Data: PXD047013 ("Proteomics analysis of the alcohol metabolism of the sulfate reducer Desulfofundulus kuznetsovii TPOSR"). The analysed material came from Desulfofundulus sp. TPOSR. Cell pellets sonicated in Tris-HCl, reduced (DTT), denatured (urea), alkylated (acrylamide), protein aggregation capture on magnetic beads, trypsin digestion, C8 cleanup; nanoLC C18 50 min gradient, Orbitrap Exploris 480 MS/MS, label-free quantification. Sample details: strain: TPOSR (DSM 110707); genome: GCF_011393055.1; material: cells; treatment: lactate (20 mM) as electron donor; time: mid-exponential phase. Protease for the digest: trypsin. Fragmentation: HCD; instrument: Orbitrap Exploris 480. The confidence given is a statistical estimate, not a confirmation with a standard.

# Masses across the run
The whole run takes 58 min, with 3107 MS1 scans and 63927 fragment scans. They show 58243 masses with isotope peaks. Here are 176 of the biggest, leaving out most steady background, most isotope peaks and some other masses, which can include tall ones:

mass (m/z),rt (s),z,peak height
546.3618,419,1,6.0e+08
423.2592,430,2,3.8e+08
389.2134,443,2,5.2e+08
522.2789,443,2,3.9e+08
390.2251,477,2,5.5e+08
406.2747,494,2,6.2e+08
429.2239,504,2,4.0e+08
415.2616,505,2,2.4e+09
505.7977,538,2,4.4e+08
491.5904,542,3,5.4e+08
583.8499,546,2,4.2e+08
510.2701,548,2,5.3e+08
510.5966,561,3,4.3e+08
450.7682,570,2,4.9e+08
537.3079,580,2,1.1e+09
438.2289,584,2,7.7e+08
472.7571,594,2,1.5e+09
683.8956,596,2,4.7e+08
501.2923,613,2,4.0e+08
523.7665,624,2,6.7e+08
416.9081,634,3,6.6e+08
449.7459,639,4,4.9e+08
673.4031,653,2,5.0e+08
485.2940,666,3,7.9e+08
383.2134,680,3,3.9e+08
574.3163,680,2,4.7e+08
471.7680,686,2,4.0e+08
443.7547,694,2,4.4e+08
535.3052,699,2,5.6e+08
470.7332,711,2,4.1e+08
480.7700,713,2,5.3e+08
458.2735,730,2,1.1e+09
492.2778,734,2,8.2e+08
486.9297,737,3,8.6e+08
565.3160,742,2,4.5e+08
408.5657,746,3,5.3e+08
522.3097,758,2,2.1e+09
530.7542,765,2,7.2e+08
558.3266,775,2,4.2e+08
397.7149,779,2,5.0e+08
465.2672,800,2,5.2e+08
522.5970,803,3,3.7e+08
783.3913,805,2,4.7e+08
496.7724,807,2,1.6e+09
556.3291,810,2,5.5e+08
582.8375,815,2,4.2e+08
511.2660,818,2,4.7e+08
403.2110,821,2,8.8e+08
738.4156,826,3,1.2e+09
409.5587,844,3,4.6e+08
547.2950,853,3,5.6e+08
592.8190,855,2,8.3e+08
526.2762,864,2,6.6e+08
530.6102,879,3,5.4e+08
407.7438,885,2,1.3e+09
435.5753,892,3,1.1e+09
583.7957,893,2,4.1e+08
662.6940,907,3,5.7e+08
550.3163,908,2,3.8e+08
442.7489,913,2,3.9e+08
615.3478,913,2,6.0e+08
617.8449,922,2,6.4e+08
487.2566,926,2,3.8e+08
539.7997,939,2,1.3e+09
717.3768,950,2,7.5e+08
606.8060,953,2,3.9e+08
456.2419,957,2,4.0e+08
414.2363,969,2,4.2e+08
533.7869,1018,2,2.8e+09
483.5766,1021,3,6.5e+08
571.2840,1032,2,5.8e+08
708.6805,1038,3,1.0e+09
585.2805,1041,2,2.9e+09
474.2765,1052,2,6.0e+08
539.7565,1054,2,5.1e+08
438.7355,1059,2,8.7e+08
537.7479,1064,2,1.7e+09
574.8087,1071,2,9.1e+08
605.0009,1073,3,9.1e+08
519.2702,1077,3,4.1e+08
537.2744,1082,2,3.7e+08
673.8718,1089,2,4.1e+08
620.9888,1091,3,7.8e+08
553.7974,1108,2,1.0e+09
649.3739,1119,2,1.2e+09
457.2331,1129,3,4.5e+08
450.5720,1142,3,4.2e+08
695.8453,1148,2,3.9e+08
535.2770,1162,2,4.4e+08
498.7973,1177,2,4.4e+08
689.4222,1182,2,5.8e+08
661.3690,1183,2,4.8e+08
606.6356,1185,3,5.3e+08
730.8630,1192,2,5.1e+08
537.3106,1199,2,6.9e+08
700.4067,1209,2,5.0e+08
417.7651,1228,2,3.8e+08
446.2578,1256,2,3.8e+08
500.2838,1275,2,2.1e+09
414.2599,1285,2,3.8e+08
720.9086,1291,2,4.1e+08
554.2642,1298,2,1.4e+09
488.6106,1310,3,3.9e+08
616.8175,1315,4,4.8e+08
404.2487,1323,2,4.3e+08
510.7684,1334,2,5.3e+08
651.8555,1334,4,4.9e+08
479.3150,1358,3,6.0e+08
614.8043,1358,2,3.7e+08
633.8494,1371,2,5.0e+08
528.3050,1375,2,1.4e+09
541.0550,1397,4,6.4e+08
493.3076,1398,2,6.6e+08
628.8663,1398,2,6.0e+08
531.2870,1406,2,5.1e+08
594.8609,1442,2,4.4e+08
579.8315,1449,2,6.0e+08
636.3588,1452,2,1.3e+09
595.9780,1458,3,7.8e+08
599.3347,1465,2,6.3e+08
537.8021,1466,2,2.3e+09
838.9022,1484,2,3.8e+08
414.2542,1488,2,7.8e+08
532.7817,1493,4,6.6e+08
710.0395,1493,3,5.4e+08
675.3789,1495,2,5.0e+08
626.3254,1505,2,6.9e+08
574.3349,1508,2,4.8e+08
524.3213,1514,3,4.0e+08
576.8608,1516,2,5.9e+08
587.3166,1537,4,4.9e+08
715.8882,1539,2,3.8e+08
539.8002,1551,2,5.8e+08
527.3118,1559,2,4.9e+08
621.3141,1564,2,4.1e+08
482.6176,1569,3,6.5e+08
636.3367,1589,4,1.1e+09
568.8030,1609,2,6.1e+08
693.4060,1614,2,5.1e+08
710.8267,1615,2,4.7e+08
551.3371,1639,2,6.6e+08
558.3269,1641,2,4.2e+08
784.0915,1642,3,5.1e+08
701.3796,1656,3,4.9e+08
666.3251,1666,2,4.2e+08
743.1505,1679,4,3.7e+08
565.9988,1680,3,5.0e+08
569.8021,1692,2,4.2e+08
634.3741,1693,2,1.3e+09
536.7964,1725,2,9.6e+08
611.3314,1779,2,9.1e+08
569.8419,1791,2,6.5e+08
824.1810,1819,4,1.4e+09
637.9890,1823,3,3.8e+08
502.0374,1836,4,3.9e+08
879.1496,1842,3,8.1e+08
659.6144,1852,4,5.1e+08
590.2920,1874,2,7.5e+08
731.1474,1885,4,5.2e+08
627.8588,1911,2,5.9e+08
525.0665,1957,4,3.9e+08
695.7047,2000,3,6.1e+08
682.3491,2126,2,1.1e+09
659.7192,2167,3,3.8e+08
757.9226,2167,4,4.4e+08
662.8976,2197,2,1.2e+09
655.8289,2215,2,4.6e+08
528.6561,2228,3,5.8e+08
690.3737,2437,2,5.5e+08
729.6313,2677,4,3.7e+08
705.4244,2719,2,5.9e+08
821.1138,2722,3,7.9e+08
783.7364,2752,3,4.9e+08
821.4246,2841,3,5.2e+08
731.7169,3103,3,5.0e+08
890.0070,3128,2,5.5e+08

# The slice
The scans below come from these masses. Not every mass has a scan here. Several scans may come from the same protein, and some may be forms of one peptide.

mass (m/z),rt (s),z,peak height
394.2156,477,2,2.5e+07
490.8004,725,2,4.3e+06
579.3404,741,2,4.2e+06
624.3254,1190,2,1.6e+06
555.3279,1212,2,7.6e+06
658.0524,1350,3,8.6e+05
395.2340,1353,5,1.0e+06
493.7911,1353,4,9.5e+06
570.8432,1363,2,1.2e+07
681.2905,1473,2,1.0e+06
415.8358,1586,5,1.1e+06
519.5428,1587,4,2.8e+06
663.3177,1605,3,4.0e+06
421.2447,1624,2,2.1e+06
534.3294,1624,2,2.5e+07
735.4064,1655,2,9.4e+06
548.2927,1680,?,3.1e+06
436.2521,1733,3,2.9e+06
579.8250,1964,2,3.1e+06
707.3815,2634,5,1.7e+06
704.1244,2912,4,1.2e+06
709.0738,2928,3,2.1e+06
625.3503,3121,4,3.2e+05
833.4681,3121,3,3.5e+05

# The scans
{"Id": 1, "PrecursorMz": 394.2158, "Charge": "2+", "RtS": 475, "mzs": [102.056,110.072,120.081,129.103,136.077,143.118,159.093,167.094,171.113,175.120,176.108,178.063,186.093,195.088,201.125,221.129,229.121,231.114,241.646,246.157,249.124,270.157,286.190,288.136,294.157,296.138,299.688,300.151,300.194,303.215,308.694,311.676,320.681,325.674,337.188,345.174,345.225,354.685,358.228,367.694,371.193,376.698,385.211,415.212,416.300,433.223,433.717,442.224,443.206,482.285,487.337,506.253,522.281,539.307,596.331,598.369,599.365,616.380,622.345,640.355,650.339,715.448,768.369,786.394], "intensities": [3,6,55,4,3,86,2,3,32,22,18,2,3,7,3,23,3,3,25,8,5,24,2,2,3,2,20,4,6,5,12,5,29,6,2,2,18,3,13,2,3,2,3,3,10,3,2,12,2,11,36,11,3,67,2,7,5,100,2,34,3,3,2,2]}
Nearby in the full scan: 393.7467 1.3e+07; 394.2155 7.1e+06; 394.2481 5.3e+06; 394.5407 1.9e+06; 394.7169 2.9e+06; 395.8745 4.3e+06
Proposed peptides:
- FTGHVAR (99%)
Interpreted peaks:
mz,ion
110.072,immonium H
120.081,immonium F
143.118,internal VA-CO
167.094,internal GH-CO
171.113,internal VA
175.120,y1
195.088,internal GH
221.129,a2
231.114,b2-H2O
241.646,y4++
246.157,y2
249.124,b2
270.157,y5++
288.136,b3-H2O
294.157,internal GHV
296.138,internal TGH
311.676,y6-H2O++
320.681,y6++
345.225,y3
385.211,prec-H2O++
415.212,a4
443.206,b4
482.285,y4
522.281,y5-NH3
539.307,y5
622.345,y6-H2O
640.355,y6

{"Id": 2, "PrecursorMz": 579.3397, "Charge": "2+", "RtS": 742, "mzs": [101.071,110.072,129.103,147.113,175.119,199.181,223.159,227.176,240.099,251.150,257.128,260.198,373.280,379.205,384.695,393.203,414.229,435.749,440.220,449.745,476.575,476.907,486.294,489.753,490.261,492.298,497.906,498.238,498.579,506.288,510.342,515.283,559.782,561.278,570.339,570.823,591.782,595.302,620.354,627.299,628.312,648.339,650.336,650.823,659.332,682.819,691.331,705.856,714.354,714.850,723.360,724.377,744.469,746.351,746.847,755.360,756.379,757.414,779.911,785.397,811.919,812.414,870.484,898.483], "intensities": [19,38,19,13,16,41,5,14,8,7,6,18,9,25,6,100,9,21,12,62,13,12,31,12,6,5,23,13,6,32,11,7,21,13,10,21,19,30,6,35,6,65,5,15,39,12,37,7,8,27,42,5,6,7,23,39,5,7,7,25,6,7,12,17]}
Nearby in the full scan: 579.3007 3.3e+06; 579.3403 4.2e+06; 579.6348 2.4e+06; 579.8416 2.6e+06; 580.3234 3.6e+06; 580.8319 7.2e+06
Proposed peptides:
- RAWPHHILK (99%)
Interpreted peaks:
mz,ion
110.072,immonium H
129.103,y1-H2O
147.113,y1
260.198,y2
373.280,y3
393.203,b6++
414.229,b3
449.745,b7++
506.288,b8++
510.342,y4
570.339,prec-H2O++
570.823,prec-NH3++
648.339,b5
785.397,b6
870.484,a7
898.483,b7

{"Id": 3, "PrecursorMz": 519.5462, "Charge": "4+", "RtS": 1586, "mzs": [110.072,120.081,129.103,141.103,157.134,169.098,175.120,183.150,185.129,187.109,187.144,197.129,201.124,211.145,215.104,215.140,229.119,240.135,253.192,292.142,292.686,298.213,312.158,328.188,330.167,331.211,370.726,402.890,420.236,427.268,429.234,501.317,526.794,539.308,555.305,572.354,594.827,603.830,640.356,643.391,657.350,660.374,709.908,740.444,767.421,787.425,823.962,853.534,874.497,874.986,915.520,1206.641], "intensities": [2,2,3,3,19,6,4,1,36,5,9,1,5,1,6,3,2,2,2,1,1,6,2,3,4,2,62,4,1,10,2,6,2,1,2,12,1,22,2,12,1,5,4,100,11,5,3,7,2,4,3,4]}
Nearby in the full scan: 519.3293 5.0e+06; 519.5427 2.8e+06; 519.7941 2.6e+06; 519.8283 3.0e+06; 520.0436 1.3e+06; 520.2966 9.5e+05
Against scan 1, this peptide measures about 1287.74 Da heavier. Shared peaks include scan 1's y1, y5 and y6.
Proposed peptides:
- VDITLDVLPGHKFTGHVAR (90%)
Interpreted peaks:
mz,ion
110.072,immonium H
120.081,immonium F
175.120,y1
187.109,a2
215.104,b2
292.142,internal PGH
312.158,internal DIT-H2O
328.188,b3
330.167,internal DIT
402.890,y11+++
420.236,internal PGHK
429.234,b4
526.794,y9++
539.308,y5
555.305,y10++
594.827,y11-H2O++
603.830,y11++
640.356,y6
657.350,b6
660.374,y12++
709.908,y13++
767.421,y14++
787.425,y7
823.962,y15++
915.520,y8
Further peaks fit a co-eluting peptide: AIIPAAGLGVR (2+), giving b2 185.129, b3 298.213, y3 331.211, y5 501.317, y6 572.354, y7 643.391, y8 740.444, y9 853.534

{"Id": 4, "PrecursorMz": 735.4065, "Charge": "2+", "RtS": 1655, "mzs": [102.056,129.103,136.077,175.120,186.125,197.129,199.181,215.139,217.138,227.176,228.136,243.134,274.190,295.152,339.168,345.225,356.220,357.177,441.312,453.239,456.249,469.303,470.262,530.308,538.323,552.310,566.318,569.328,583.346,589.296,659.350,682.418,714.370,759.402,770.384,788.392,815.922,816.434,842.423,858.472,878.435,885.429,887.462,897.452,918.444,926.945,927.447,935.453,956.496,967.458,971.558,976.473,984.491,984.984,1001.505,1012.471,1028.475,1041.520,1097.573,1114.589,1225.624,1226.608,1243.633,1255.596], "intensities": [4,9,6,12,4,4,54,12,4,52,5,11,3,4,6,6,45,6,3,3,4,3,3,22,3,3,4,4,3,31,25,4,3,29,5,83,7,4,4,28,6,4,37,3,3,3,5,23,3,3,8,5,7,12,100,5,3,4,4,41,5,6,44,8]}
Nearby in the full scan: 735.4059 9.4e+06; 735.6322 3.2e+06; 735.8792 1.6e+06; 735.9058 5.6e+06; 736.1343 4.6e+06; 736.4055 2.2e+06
Proposed peptides:
- LLEINVEEGQAVR (99%)
Interpreted peaks:
mz,ion
102.056,immonium E
175.120,y1
199.181,a2
215.139,internal LE-CO
227.176,b2
228.136,internal IN
243.134,internal LE
274.190,y2
339.168,internal EIN-H2O
345.225,y3
356.220,b3
357.177,internal EIN
441.312,a4
456.249,internal EINV
469.303,b4
470.262,internal LEIN
530.308,y5
566.318,b5-NH3
583.346,b5
659.350,y6
682.418,b6
770.384,y7-H2O
788.392,y7
887.462,y8
1001.505,y9
1097.573,y10-NH3
1114.589,y10
1225.624,y11-H2O
1226.608,y11-NH3
1243.633,y11

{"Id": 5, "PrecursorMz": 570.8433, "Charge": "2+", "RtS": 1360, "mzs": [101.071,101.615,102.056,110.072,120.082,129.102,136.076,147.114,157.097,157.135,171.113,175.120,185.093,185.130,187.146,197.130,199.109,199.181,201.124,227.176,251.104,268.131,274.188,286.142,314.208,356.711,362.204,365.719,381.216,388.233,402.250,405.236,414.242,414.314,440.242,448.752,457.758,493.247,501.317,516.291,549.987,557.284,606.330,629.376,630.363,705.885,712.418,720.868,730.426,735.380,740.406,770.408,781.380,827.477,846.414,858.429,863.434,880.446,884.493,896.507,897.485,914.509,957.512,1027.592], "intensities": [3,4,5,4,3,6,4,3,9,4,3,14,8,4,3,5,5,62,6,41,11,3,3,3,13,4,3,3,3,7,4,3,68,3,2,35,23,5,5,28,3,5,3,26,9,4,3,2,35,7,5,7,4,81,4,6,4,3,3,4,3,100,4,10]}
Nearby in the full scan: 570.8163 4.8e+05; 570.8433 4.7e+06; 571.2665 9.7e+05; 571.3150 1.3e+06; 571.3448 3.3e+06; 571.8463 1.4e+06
Proposed peptides:
- LLSPTLNQVR (99%)
Interpreted peaks:
mz,ion
101.071,immonium Q
157.097,internal SP-CO
171.113,internal PT-CO
175.120,y1
185.093,internal SP
199.109,internal PT
199.181,a2
201.124,internal LS
227.176,b2
268.131,internal SPT-H2O
274.188,y2
286.142,internal SPT
314.208,b3
356.711,y6-H2O++
365.719,y6++
402.250,y3
405.236,y7-H2O++
414.242,y7++
448.752,y8-H2O++
457.758,y8++
516.291,y4
629.376,y5
712.418,y6-H2O
730.426,y6
827.477,y7
896.507,y8-H2O
897.485,y8-NH3
914.509,y8
1027.592,y9
Further peaks fit a co-eluting peptide: DYQELMNTK (2+), giving y1 147.114, y3 362.204, y4 493.247, y5 606.330, y7 863.434

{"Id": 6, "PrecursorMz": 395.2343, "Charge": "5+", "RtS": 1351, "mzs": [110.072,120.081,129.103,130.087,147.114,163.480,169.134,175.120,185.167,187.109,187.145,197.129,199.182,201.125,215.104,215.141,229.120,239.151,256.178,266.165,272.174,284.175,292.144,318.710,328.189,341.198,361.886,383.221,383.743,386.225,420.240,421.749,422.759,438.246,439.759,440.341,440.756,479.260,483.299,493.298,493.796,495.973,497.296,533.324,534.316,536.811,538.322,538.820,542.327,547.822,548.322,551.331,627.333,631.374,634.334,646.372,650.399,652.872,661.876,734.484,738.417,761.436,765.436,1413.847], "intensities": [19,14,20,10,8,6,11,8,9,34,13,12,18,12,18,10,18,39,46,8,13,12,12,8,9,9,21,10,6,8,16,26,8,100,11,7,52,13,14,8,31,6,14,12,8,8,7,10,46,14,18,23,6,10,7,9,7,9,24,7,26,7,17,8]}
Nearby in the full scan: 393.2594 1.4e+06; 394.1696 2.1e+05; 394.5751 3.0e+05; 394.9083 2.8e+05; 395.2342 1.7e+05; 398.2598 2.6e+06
Proposed peptides:
- VRPGQKVDITLDVLPGHK (99%)
Interpreted peaks:
mz,ion
110.072,immonium H
120.081,b2-NH3++
129.103,y1-H2O
130.087,y1-NH3
147.114,y1
187.109,internal VD-CO
187.145,internal IT-CO
197.129,internal IT-H2O
201.125,internal DI-CO
215.104,internal VD
215.141,internal IT
229.120,internal DI
239.151,b2-NH3
256.178,b2
284.175,y2
328.189,internal VDI
341.198,y3
383.221,y7++
420.240,y4-H2O
438.246,y4
439.759,y8++
440.756,b8++
497.296,b9++
538.820,b10-H2O++
547.822,b10++
548.322,b10++ 13C
551.331,y5
650.399,y6
652.872,b12-H2O++
661.876,b12++
765.436,y7

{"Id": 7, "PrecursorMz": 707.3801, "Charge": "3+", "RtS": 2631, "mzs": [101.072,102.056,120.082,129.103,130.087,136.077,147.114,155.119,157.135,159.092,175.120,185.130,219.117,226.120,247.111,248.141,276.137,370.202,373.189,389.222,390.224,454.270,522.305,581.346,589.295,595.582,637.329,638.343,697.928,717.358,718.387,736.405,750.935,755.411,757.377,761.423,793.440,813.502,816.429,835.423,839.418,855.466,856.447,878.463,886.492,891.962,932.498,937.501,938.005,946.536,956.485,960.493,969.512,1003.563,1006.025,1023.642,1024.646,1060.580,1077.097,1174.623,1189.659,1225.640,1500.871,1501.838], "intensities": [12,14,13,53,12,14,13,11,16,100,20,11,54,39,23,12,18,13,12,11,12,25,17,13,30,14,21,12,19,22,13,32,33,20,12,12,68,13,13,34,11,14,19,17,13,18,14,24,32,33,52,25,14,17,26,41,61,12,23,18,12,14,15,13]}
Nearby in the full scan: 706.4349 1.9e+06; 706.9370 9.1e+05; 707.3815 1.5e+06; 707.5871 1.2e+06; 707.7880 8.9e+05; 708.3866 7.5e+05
Proposed peptides:
- MITLEDIKNNPIVDSFIR with an M+2 precursor (65%)
- MITLEDIKN(+0.98)NPIVDSFIR with an M+1 precursor (25%)
Interpreted peaks, assuming the first:
mz,ion
102.056,immonium E
120.082,immonium F
175.120,y1
522.305,y4
637.329,y5
718.387,y6-H2O
736.405,y6
816.429,b7
878.463,y15-NH3++
937.501,y16++
938.005,y16++ 13C
946.536,y8
1060.580,y9
1174.623,y10

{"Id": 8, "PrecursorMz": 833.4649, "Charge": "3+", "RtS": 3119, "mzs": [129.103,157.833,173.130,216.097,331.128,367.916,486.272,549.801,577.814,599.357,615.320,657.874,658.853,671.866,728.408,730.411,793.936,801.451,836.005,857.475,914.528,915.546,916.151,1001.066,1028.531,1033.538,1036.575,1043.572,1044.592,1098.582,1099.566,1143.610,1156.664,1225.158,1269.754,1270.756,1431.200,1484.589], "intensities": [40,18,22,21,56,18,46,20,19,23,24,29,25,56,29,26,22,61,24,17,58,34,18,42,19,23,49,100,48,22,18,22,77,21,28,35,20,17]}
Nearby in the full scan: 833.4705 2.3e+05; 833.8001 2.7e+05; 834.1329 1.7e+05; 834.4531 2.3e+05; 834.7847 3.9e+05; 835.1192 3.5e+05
Proposed peptides:
- RLTDIKNQEMLIEIAEELLAR (90%)
Interpreted peaks:
mz,ion
486.272,b4
549.801,b9++
599.357,b5
615.320,b10++
671.866,b11++
728.408,b12++
730.411,y6
801.451,y7
914.528,y8
1043.572,y9
1098.582,b9
1156.664,y10
1269.754,y11
1270.756,y11 13C

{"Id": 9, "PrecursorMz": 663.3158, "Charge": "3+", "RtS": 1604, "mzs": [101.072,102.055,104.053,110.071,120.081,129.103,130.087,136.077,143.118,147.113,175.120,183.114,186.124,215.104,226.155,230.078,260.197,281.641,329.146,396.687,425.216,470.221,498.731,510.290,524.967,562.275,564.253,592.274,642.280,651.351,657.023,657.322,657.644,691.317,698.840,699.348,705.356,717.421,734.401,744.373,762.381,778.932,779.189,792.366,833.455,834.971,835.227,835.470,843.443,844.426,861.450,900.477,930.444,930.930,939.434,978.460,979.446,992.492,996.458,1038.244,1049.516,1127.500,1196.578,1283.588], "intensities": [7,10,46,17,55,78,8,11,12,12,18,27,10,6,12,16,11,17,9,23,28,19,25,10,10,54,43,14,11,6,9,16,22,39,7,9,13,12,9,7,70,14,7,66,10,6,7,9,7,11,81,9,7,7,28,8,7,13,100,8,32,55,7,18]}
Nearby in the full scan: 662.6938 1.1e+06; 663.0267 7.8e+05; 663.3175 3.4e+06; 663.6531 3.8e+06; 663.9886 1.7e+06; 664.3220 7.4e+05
Proposed peptides:
- KGNEYLGVMGFTEHSYR (99%)
Interpreted peaks:
mz,ion
102.055,immonium E
104.053,immonium M
110.071,immonium H
120.081,immonium F
136.077,immonium Y
175.120,y1
186.124,b2
281.641,y4++
396.687,y6++
425.216,y3
470.221,y7++
498.731,y8++
562.275,y4
564.253,y9++
592.274,b5
657.644,prec-NH3+++
691.317,y5
698.840,y12++
699.348,y12++ 13C
705.356,b6
744.373,b7-H2O
762.381,b7
792.366,y6
833.455,a8
843.443,b8-H2O
844.426,b8-NH3
861.450,b8
939.434,y7
992.492,b9
996.458,y8
1049.516,b10
1127.500,y9
1196.578,b11
1283.588,y11

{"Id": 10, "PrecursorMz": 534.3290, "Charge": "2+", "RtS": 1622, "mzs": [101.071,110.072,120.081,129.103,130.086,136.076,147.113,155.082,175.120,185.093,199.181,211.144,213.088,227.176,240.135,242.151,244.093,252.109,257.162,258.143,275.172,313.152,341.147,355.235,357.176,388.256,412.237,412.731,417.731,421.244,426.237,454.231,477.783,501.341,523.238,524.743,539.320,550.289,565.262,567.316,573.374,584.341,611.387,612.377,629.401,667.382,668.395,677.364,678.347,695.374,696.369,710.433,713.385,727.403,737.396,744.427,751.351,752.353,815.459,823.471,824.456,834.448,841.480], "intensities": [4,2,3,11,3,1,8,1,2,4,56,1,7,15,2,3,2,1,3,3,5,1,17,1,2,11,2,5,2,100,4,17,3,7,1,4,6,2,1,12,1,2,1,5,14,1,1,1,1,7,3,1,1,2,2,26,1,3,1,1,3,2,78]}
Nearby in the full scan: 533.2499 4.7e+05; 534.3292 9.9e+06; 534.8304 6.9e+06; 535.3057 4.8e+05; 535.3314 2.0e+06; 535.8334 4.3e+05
Proposed peptides:
- LLPDQILQK (99%)
Interpreted peaks:
mz,ion
101.071,immonium Q
129.103,y1-H2O
130.086,y1-NH3
147.113,y1
185.093,internal PD-CO
199.181,a2
211.144,internal LP
213.088,internal PD
227.176,b2
242.151,internal QI
244.093,internal DQ
257.162,y2-H2O
258.143,y2-NH3
275.172,y2
341.147,internal PDQ
355.235,internal QIL
357.176,internal DQI
388.256,y3
412.237,y7-H2O++
412.731,y7-NH3++
421.244,y7++
454.231,internal LPDQ
477.783,y8++
501.341,y4
539.320,a5
550.289,b5-NH3
567.316,b5
612.377,y5-NH3
629.401,y5
695.374,internal PDQILQ
727.403,y6-NH3
744.427,y6
823.471,y7-H2O
824.456,y7-NH3
841.480,y7

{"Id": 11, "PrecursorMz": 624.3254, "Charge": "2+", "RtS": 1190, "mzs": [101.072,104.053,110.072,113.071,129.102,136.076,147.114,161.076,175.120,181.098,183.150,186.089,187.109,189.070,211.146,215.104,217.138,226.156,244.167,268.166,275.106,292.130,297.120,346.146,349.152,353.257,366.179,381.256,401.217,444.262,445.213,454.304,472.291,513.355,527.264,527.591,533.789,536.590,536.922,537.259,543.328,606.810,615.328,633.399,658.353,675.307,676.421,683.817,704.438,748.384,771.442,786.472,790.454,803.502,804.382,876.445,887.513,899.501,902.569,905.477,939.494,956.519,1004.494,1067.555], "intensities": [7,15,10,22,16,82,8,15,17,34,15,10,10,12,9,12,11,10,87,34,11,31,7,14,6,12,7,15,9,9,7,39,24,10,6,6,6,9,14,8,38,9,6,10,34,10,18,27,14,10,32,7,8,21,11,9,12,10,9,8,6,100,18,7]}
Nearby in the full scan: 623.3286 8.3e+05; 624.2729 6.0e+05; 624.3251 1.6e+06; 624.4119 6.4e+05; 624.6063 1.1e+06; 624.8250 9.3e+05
Proposed peptides:
- YQGQLDAPLSR (99%)
Interpreted peaks:
mz,ion
101.072,immonium Q
136.076,immonium Y
175.120,y1
275.106,b2-NH3
292.130,b2
349.152,b3
472.291,y4
533.789,y10-H2O++
543.328,y5
658.353,y6
771.442,y7
899.501,y8
939.494,y9-NH3
956.519,y9
1067.555,y10-NH3

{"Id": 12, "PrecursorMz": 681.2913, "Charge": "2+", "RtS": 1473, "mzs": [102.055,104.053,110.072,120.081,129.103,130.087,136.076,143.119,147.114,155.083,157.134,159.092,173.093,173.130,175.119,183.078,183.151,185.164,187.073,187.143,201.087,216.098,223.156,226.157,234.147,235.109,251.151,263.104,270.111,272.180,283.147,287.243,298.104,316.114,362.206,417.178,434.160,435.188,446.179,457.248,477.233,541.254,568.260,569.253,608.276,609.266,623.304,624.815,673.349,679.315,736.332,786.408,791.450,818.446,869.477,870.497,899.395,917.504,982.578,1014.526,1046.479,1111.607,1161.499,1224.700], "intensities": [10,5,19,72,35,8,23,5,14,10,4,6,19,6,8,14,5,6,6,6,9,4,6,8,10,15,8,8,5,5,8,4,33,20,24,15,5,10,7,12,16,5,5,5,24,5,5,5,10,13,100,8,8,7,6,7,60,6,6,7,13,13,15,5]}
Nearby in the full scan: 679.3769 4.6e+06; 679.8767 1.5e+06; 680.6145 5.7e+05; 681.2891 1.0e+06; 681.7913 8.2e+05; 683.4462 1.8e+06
Proposed peptides:
- EADFYGAMDGASK (99%)
Interpreted peaks:
mz,ion
102.055,a1
104.053,immonium M
120.081,immonium F
129.103,y1-H2O
130.087,y1-NH3
136.076,immonium Y
147.114,y1
173.093,a2
183.078,b2-H2O
187.073,internal AD
201.087,b2
216.098,internal GAS
234.147,y2
235.109,internal DF-CO
263.104,internal DF
298.104,b3-H2O
316.114,b3
362.206,y4
477.233,y5
608.276,y6
679.315,y7
736.332,y8
899.395,y9
1046.479,y10
1161.499,y11

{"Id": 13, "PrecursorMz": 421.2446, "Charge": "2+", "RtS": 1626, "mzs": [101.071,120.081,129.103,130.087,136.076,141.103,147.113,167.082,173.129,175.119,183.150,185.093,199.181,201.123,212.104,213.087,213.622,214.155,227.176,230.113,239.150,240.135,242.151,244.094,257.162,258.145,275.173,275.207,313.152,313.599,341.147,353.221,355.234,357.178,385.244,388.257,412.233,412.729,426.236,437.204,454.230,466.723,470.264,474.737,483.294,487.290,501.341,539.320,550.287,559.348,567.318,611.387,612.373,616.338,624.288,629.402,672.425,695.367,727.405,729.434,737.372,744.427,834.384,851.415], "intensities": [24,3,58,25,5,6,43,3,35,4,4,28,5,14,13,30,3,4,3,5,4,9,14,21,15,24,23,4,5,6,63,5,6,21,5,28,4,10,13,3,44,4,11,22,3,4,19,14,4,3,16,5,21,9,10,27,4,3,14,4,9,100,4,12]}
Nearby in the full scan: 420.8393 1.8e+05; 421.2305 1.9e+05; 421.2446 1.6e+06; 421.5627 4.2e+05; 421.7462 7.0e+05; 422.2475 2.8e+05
Compared with scan 10, this peptide measures about 226.17 Da lighter. The two peak together, so the shorter may have broken off the longer in the ion source. Shared peaks include scan 10's y1, y2, y3, y4, y5 and y6. Moved by the same mass: that scan's b5 to 341.147 (b3 here).
Proposed peptides:
- PDQILQK (99%)
Interpreted peaks:
mz,ion
101.071,immonium Q
129.103,y1-H2O
130.087,y1-NH3
147.113,y1
185.093,a2
199.181,internal IL-CO
213.087,b2
214.155,internal QI-CO
227.176,internal IL
242.151,internal QI
244.094,internal DQ
257.162,y2-H2O
258.145,y2-NH3
275.173,y2
313.152,a3
341.147,b3
355.234,internal QIL
357.178,internal DQI
388.257,y3
412.729,prec-NH3++
426.236,a4
437.204,b4-NH3
454.230,b4
470.264,internal DQIL
483.294,internal QILQ
501.341,y4
539.320,a5
550.287,b5-NH3
567.318,b5
612.373,y5-NH3
629.402,y5
727.405,y6-NH3
744.427,y6

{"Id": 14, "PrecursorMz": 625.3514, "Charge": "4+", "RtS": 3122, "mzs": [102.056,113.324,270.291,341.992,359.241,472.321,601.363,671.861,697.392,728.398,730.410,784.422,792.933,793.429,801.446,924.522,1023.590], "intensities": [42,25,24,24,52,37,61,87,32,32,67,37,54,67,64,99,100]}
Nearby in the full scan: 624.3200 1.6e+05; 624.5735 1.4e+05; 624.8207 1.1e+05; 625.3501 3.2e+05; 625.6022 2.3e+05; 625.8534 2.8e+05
The same neutral mass as scan 8, in a different charge state and at about the same time. Shared peaks include scan 8's b11++, b12++, y6 and y7.
Proposed peptides:
- RLTDIKNQEMLIEIAEELLAR (90%)
Interpreted peaks:
mz,ion
102.056,immonium E
359.241,y3
472.321,y4
601.363,y5
671.861,b11++
728.398,b12++
730.410,y6
784.422,y7-NH3
792.933,b13++
793.429,b13++ 13C
801.446,y7

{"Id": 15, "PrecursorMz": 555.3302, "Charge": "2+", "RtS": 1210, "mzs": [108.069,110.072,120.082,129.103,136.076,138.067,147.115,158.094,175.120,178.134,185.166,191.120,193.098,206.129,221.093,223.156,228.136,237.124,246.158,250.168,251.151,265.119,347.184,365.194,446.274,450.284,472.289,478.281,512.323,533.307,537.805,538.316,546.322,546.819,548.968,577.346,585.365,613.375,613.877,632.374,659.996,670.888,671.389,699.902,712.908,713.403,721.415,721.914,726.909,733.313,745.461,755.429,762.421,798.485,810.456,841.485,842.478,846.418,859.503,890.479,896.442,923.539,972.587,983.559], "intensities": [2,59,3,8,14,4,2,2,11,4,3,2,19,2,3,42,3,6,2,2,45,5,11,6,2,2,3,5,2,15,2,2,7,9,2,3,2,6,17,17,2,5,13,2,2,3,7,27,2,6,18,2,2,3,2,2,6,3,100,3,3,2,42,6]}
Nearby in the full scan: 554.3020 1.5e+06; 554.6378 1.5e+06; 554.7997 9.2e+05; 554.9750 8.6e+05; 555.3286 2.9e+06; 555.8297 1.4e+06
Proposed peptides:
- HLNLVSSIAR (99%)
Interpreted peaks:
mz,ion
110.072,immonium H
158.094,y1-NH3
175.120,y1
223.156,a2
228.136,internal LN
246.158,y2
251.151,b2
347.184,b3-H2O
365.194,b3
446.274,y4
450.284,a4
478.281,b4
533.307,y5
546.322,prec-H2O++
546.819,prec-NH3++
577.346,b5
632.374,y6
745.461,y7
841.485,y8-H2O
842.478,y8-NH3
859.503,y8
972.587,y9

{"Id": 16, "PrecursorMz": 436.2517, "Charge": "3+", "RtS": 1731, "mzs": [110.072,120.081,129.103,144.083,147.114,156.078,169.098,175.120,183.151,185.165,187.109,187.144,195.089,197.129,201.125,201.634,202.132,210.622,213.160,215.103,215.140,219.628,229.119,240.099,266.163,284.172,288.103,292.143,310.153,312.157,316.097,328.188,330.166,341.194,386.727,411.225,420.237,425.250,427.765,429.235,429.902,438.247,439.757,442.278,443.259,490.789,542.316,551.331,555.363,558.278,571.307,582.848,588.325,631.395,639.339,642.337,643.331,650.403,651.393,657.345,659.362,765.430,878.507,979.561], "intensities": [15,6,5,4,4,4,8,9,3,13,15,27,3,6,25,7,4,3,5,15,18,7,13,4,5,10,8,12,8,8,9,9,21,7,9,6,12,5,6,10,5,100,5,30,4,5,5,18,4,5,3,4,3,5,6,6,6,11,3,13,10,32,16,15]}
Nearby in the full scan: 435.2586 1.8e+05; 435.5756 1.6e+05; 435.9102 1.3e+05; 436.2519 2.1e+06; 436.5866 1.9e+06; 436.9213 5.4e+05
Against scan 6, this peptide measures about 665.40 Da lighter. Recurring here: that scan's y1, y2, y3, y4, y5, y6, y7 and y8++.
Proposed peptides:
- VDITLDVLPGHK (99%)
Interpreted peaks:
mz,ion
110.072,immonium H
129.103,y1-H2O
147.114,y1
185.165,internal VL-CO
187.109,a2
187.144,internal IT-CO
195.089,internal GH
197.129,internal IT-H2O
201.125,internal DI-CO
213.160,internal VL
215.103,b2
215.140,internal IT
219.628,y4++
229.119,internal DI
266.163,y2-H2O
284.172,y2
292.143,internal PGH
312.157,internal DIT-H2O
328.188,b3
330.166,internal DIT
341.194,y3
411.225,b4-H2O
420.237,y4-H2O
429.235,b4
438.247,y4
439.757,y8++
542.316,b5
551.331,y5
639.339,b6-H2O
650.403,y6
657.345,b6
765.430,y7
878.507,y8
979.561,y9

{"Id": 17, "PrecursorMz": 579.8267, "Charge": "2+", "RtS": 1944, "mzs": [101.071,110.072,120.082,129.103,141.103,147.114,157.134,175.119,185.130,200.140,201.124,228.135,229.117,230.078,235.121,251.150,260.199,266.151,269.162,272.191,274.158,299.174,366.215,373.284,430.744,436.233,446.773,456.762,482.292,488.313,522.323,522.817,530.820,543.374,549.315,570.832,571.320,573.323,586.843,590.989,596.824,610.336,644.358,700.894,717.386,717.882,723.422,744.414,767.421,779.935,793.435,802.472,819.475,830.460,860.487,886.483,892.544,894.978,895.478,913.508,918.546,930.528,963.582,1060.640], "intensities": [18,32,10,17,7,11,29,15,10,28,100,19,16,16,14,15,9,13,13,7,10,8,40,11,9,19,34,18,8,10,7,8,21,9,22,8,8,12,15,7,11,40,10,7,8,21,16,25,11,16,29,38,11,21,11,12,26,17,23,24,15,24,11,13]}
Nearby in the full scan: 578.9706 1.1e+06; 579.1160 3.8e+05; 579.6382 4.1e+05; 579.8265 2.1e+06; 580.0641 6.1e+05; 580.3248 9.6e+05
Proposed peptides:
- DIQSNLDLLK (99%)
Interpreted peaks:
mz,ion
101.071,immonium Q
129.103,y1-H2O
147.114,y1
201.124,a2
229.117,b2
260.199,y2
373.284,y3
456.762,y8-H2O++
488.313,y4
571.320,prec-NH3++
802.472,y7
913.508,y8-NH3
930.528,y8

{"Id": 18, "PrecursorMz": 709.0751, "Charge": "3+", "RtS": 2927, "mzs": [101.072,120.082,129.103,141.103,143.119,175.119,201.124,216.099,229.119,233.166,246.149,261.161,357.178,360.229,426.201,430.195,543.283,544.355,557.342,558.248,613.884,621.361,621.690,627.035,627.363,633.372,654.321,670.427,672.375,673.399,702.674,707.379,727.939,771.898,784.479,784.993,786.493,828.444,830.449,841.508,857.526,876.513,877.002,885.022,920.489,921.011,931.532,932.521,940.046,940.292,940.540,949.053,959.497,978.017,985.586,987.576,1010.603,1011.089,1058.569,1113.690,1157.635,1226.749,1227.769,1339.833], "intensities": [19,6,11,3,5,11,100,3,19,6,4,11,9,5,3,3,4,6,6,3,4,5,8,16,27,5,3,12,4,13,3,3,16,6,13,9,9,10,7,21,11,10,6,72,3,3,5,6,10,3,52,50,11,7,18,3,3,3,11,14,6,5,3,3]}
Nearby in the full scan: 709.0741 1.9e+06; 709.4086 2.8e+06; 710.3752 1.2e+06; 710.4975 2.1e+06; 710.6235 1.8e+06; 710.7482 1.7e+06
Compared with scan 17, the neutral mass is about 966.56 Da heavier. Recurring here: scan 17's b2. Shifted by that mass: scan 17's y1 to 1113.690 (y9 here), y2 to 1226.749 (y10 here), y3 to 1339.833 (y11 here).
Proposed peptides:
- DIQSNLDLLKQALEQLKR (99%)
Interpreted peaks:
mz,ion
101.072,immonium Q
175.119,y1
201.124,a2
216.099,internal QS
229.119,b2
357.178,b3
426.201,b4-H2O
430.195,internal SNLD
544.355,y4
557.342,y9++
558.248,b5
613.884,y10++
654.321,b6-NH3
670.427,y11++
673.399,y5
727.939,y12++
784.479,y13++
786.493,y6
841.508,y14++
857.526,y7
876.513,y15-NH3++
885.022,y15++
940.046,y16-H2O++
940.540,y16-NH3++
949.053,y16++
985.586,y8
1113.690,y9
1226.749,y10
1339.833,y11

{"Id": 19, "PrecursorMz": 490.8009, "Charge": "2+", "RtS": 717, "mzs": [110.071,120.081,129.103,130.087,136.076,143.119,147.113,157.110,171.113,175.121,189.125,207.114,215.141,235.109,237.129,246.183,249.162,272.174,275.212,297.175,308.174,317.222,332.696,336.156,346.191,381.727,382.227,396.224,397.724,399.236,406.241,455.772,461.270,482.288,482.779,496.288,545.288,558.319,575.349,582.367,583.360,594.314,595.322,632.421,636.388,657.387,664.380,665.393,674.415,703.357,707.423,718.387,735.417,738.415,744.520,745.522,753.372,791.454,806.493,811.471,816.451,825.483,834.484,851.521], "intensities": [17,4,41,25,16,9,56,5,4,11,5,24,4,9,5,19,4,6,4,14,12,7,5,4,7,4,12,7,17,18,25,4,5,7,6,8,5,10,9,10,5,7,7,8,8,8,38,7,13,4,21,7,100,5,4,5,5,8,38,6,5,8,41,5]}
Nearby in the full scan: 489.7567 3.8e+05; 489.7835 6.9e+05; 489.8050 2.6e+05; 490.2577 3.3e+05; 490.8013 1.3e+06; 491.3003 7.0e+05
Proposed peptides:
- RIEPPAAVK (99%)
Interpreted peaks:
mz,ion
129.103,y1-H2O
130.087,y1-NH3
143.119,internal AV-CO
147.113,y1
171.113,internal AV
246.183,y2
297.175,b5++
317.222,y3
332.696,b6++
399.236,b3
482.288,prec-NH3++
496.288,b4
582.367,y6
636.388,a6
664.380,b6
707.423,a7
718.387,b7-NH3
735.417,b7
806.493,a8
834.484,b8

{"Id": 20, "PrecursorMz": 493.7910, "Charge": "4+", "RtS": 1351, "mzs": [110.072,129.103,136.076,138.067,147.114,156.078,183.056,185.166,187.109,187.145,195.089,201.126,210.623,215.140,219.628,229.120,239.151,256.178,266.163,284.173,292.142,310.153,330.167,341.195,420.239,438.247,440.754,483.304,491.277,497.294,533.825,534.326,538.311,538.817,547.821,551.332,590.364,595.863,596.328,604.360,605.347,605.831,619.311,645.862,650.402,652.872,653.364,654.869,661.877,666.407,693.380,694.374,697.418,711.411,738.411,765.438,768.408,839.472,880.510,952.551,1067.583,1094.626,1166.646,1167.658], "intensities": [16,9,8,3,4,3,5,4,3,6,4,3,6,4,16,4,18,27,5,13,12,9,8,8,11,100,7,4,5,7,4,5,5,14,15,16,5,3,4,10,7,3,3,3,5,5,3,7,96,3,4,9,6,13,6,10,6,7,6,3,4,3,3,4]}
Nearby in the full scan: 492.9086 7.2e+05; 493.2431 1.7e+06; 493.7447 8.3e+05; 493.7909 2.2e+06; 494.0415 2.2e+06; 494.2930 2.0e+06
The same neutral mass as scan 6, at another charge and at about the same time. Recurring here: scan 6's b10++, b12++, y1, y2, y3, y4, y5 and y6.
Proposed peptides:
- VRPGQKVDITLDVLPGHK (99%)
Interpreted peaks:
mz,ion
110.072,immonium H
129.103,y1-H2O
147.114,y1
187.145,internal IT-CO
195.089,internal GH
201.126,internal DI-CO
215.140,internal IT
219.628,y4++
229.120,internal DI
239.151,b2-NH3
256.178,b2
266.163,y2-H2O
284.173,y2
292.142,internal PGH
330.167,internal DIT
341.195,y3
420.239,y4-H2O
438.247,y4
440.754,b8++
497.294,b9++
538.311,b5
538.817,b10-H2O++
547.821,b10++
551.332,y5
604.360,b11++
650.402,y6
652.872,b12-H2O++
653.364,b12-NH3++
661.877,b12++
666.407,b6
711.411,b13++
880.510,b8
1094.626,b10

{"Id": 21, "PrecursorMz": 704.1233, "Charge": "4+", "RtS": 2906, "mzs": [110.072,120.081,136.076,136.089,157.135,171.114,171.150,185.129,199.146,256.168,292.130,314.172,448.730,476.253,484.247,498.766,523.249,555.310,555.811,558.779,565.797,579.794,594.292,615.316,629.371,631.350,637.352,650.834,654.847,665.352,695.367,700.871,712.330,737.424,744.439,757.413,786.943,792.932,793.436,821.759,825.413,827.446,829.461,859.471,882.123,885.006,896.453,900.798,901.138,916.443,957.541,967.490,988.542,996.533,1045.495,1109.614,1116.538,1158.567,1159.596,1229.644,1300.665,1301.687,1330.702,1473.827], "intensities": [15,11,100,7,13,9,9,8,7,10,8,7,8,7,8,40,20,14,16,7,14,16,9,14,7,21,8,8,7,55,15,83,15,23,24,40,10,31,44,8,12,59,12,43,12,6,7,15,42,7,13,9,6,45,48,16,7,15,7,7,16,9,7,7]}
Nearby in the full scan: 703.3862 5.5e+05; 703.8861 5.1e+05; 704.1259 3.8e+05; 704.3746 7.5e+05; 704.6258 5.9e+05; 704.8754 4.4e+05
Proposed peptides:
- LGYPEREAELAAIAGYLHDIGNVVSR (99%)
Interpreted peaks:
mz,ion
110.072,immonium H
136.076,immonium Y
157.135,internal LA-CO
171.114,b2
171.150,internal VV-CO
185.129,internal LA
199.146,internal VV
256.168,internal LAA
292.130,internal AGY
314.172,internal AEL
498.766,y9++
523.249,b9++
555.310,y10++
555.811,y10++ 13C
579.794,b10++
615.316,b11++
631.350,y6
650.834,b12++
665.352,y12++
700.871,y13++
712.330,internal PEREAE
744.439,y7
757.413,y14++
792.932,y15++
793.436,y15++ 13C
827.446,y23+++
859.471,y8
885.006,y17++
900.798,y25+++
901.138,y25+++ 13C
916.443,b8
996.533,y9
1045.495,b9
1109.614,y10
1158.567,b10
1300.665,b12

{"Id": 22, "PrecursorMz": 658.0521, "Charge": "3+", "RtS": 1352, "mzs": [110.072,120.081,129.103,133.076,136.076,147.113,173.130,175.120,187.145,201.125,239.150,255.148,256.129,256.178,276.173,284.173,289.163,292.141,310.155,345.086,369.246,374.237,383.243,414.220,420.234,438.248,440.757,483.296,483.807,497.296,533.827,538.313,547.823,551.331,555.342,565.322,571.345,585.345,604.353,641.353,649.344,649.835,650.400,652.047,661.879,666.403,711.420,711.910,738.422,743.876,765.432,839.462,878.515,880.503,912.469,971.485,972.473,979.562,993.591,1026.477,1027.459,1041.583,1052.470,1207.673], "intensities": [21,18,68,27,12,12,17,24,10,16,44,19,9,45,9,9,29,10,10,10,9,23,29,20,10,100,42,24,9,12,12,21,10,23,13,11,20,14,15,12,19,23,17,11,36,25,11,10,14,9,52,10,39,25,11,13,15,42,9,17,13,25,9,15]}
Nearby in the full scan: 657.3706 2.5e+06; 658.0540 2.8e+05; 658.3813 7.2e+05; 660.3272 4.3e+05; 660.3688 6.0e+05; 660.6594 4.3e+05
The same neutral mass as scan 20, in a different charge state and at about the same time. Shared peaks include that scan's b10++, b12++, b13++, y1, y2, y4, y5 and y6.
Proposed peptides:
- VRPGQKVDITLDVLPGHK (99%)
Interpreted peaks:
mz,ion
110.072,immonium H
120.081,b2-NH3++
129.103,y1-H2O
147.113,y1
239.150,b2-NH3
256.178,b2
276.173,y5++
284.173,y2
292.141,internal PGH
374.237,b7-H2O++
383.243,b7++
438.248,y4
440.757,b8++
497.296,b9++
538.313,b5
547.823,b10++
551.331,y5
650.400,y6
652.047,prec-H2O+++
661.879,b12++
666.403,b6
711.420,b13++
765.432,y7
878.515,y8
880.503,b8
979.562,y9
993.591,b9
1207.673,y11

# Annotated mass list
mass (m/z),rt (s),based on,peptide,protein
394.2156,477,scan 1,FTGHVAR,Biotin-lipoyl like (A0A1M6I130)
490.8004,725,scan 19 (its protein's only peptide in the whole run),RIEPPAAVK,Flagellar protein FlaG (A0A6N7INA0) (rests on one peptide)
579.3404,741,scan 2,RAWPHHILK,Uncharacterized protein (A0A1M6MPL8)
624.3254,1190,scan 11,YQGQLDAPLSR,Probable phosphoglycerate mutase (A0A1M6LFJ9)
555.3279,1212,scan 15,HLNLVSSIAR,Metal dependent phosphohydrolase (A0A1M6H7P5)
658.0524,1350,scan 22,VRPGQKVDITLDVLPGHK,Biotin-lipoyl like (A0A1M6I130)
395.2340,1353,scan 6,VRPGQKVDITLDVLPGHK,Biotin-lipoyl like (A0A1M6I130)
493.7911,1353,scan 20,VRPGQKVDITLDVLPGHK,Biotin-lipoyl like (A0A1M6I130)
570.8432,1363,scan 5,LLSPTLNQVR,Ppx/GppA phosphatase (A0A1M6DY34)
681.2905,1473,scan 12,EADFYGAMDGASK,flhA
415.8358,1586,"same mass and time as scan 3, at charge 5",VDITLDVLPGHKFTGHVAR,Biotin-lipoyl like (A0A1M6I130)
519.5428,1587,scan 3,VDITLDVLPGHKFTGHVAR,Biotin-lipoyl like (A0A1M6I130)
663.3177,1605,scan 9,KGNEYLGVMGFTEHSYR,Metal dependent phosphohydrolase (A0A1M6H7P5)
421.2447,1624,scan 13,PDQILQK,Uncharacterized protein (A0A1M6MPL8)
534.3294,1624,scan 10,LLPDQILQK,Uncharacterized protein (A0A1M6MPL8)
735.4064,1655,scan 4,LLEINVEEGQAVR,Biotin-lipoyl like (A0A1M6I130)
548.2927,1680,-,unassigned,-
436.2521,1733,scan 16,VDITLDVLPGHK,Biotin-lipoyl like (A0A1M6I130)
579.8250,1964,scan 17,DIQSNLDLLK,Flagellar Assembly Protein A N-terminal region domain-containing protein (A0A1M6EZ79)
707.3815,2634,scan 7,MITLEDIKNNPIVDSFIR with an M+2 precursor (uncertain),Metal dependent phosphohydrolase (A0A1M6H7P5)
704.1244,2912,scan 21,LGYPEREAELAAIAGYLHDIGNVVSR,Metal dependent phosphohydrolase (A0A1M6H7P5)
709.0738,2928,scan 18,DIQSNLDLLKQALEQLKR,Flagellar Assembly Protein A N-terminal region domain-containing protein (A0A1M6EZ79)
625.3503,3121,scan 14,RLTDIKNQEMLIEIAEELLAR,Uncharacterized protein (A0A1M6MPL8)
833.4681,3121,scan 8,RLTDIKNQEMLIEIAEELLAR,Uncharacterized protein (A0A1M6MPL8)

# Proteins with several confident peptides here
- Scans 1, 3, 4, 6, 16, 20 and 22: 5 peptides of Biotin-lipoyl like (SAMN02745219_02167, A0A1M6I130, Desulfofundulus thermosubterraneus). These scans cover residues 55-67 and 139-163 of its 217 residues.
- Scans 2, 8, 10, 13 and 14: 4 peptides of Uncharacterized protein (SAMN02745219_03494, A0A1M6MPL8, Desulfofundulus thermosubterraneus). These scans cover residues 128-145 and 180-200 of its 200 residues.
- Scans 7, 9, 15 and 21: 4 peptides of Metal dependent phosphohydrolase (SAMN02745219_01930, A0A1M6H7P5, Desulfofundulus thermosubterraneus). These scans cover residues 1-45 and 51-76 of its 219 residues.
- Scans 17 and 18: 2 peptides of Flagellar Assembly Protein A N-terminal region domain-containing protein (SAMN02745219_01335, A0A1M6EZ79, Desulfofundulus thermosubterraneus). These scans cover residues 269-286 of its 496 residues.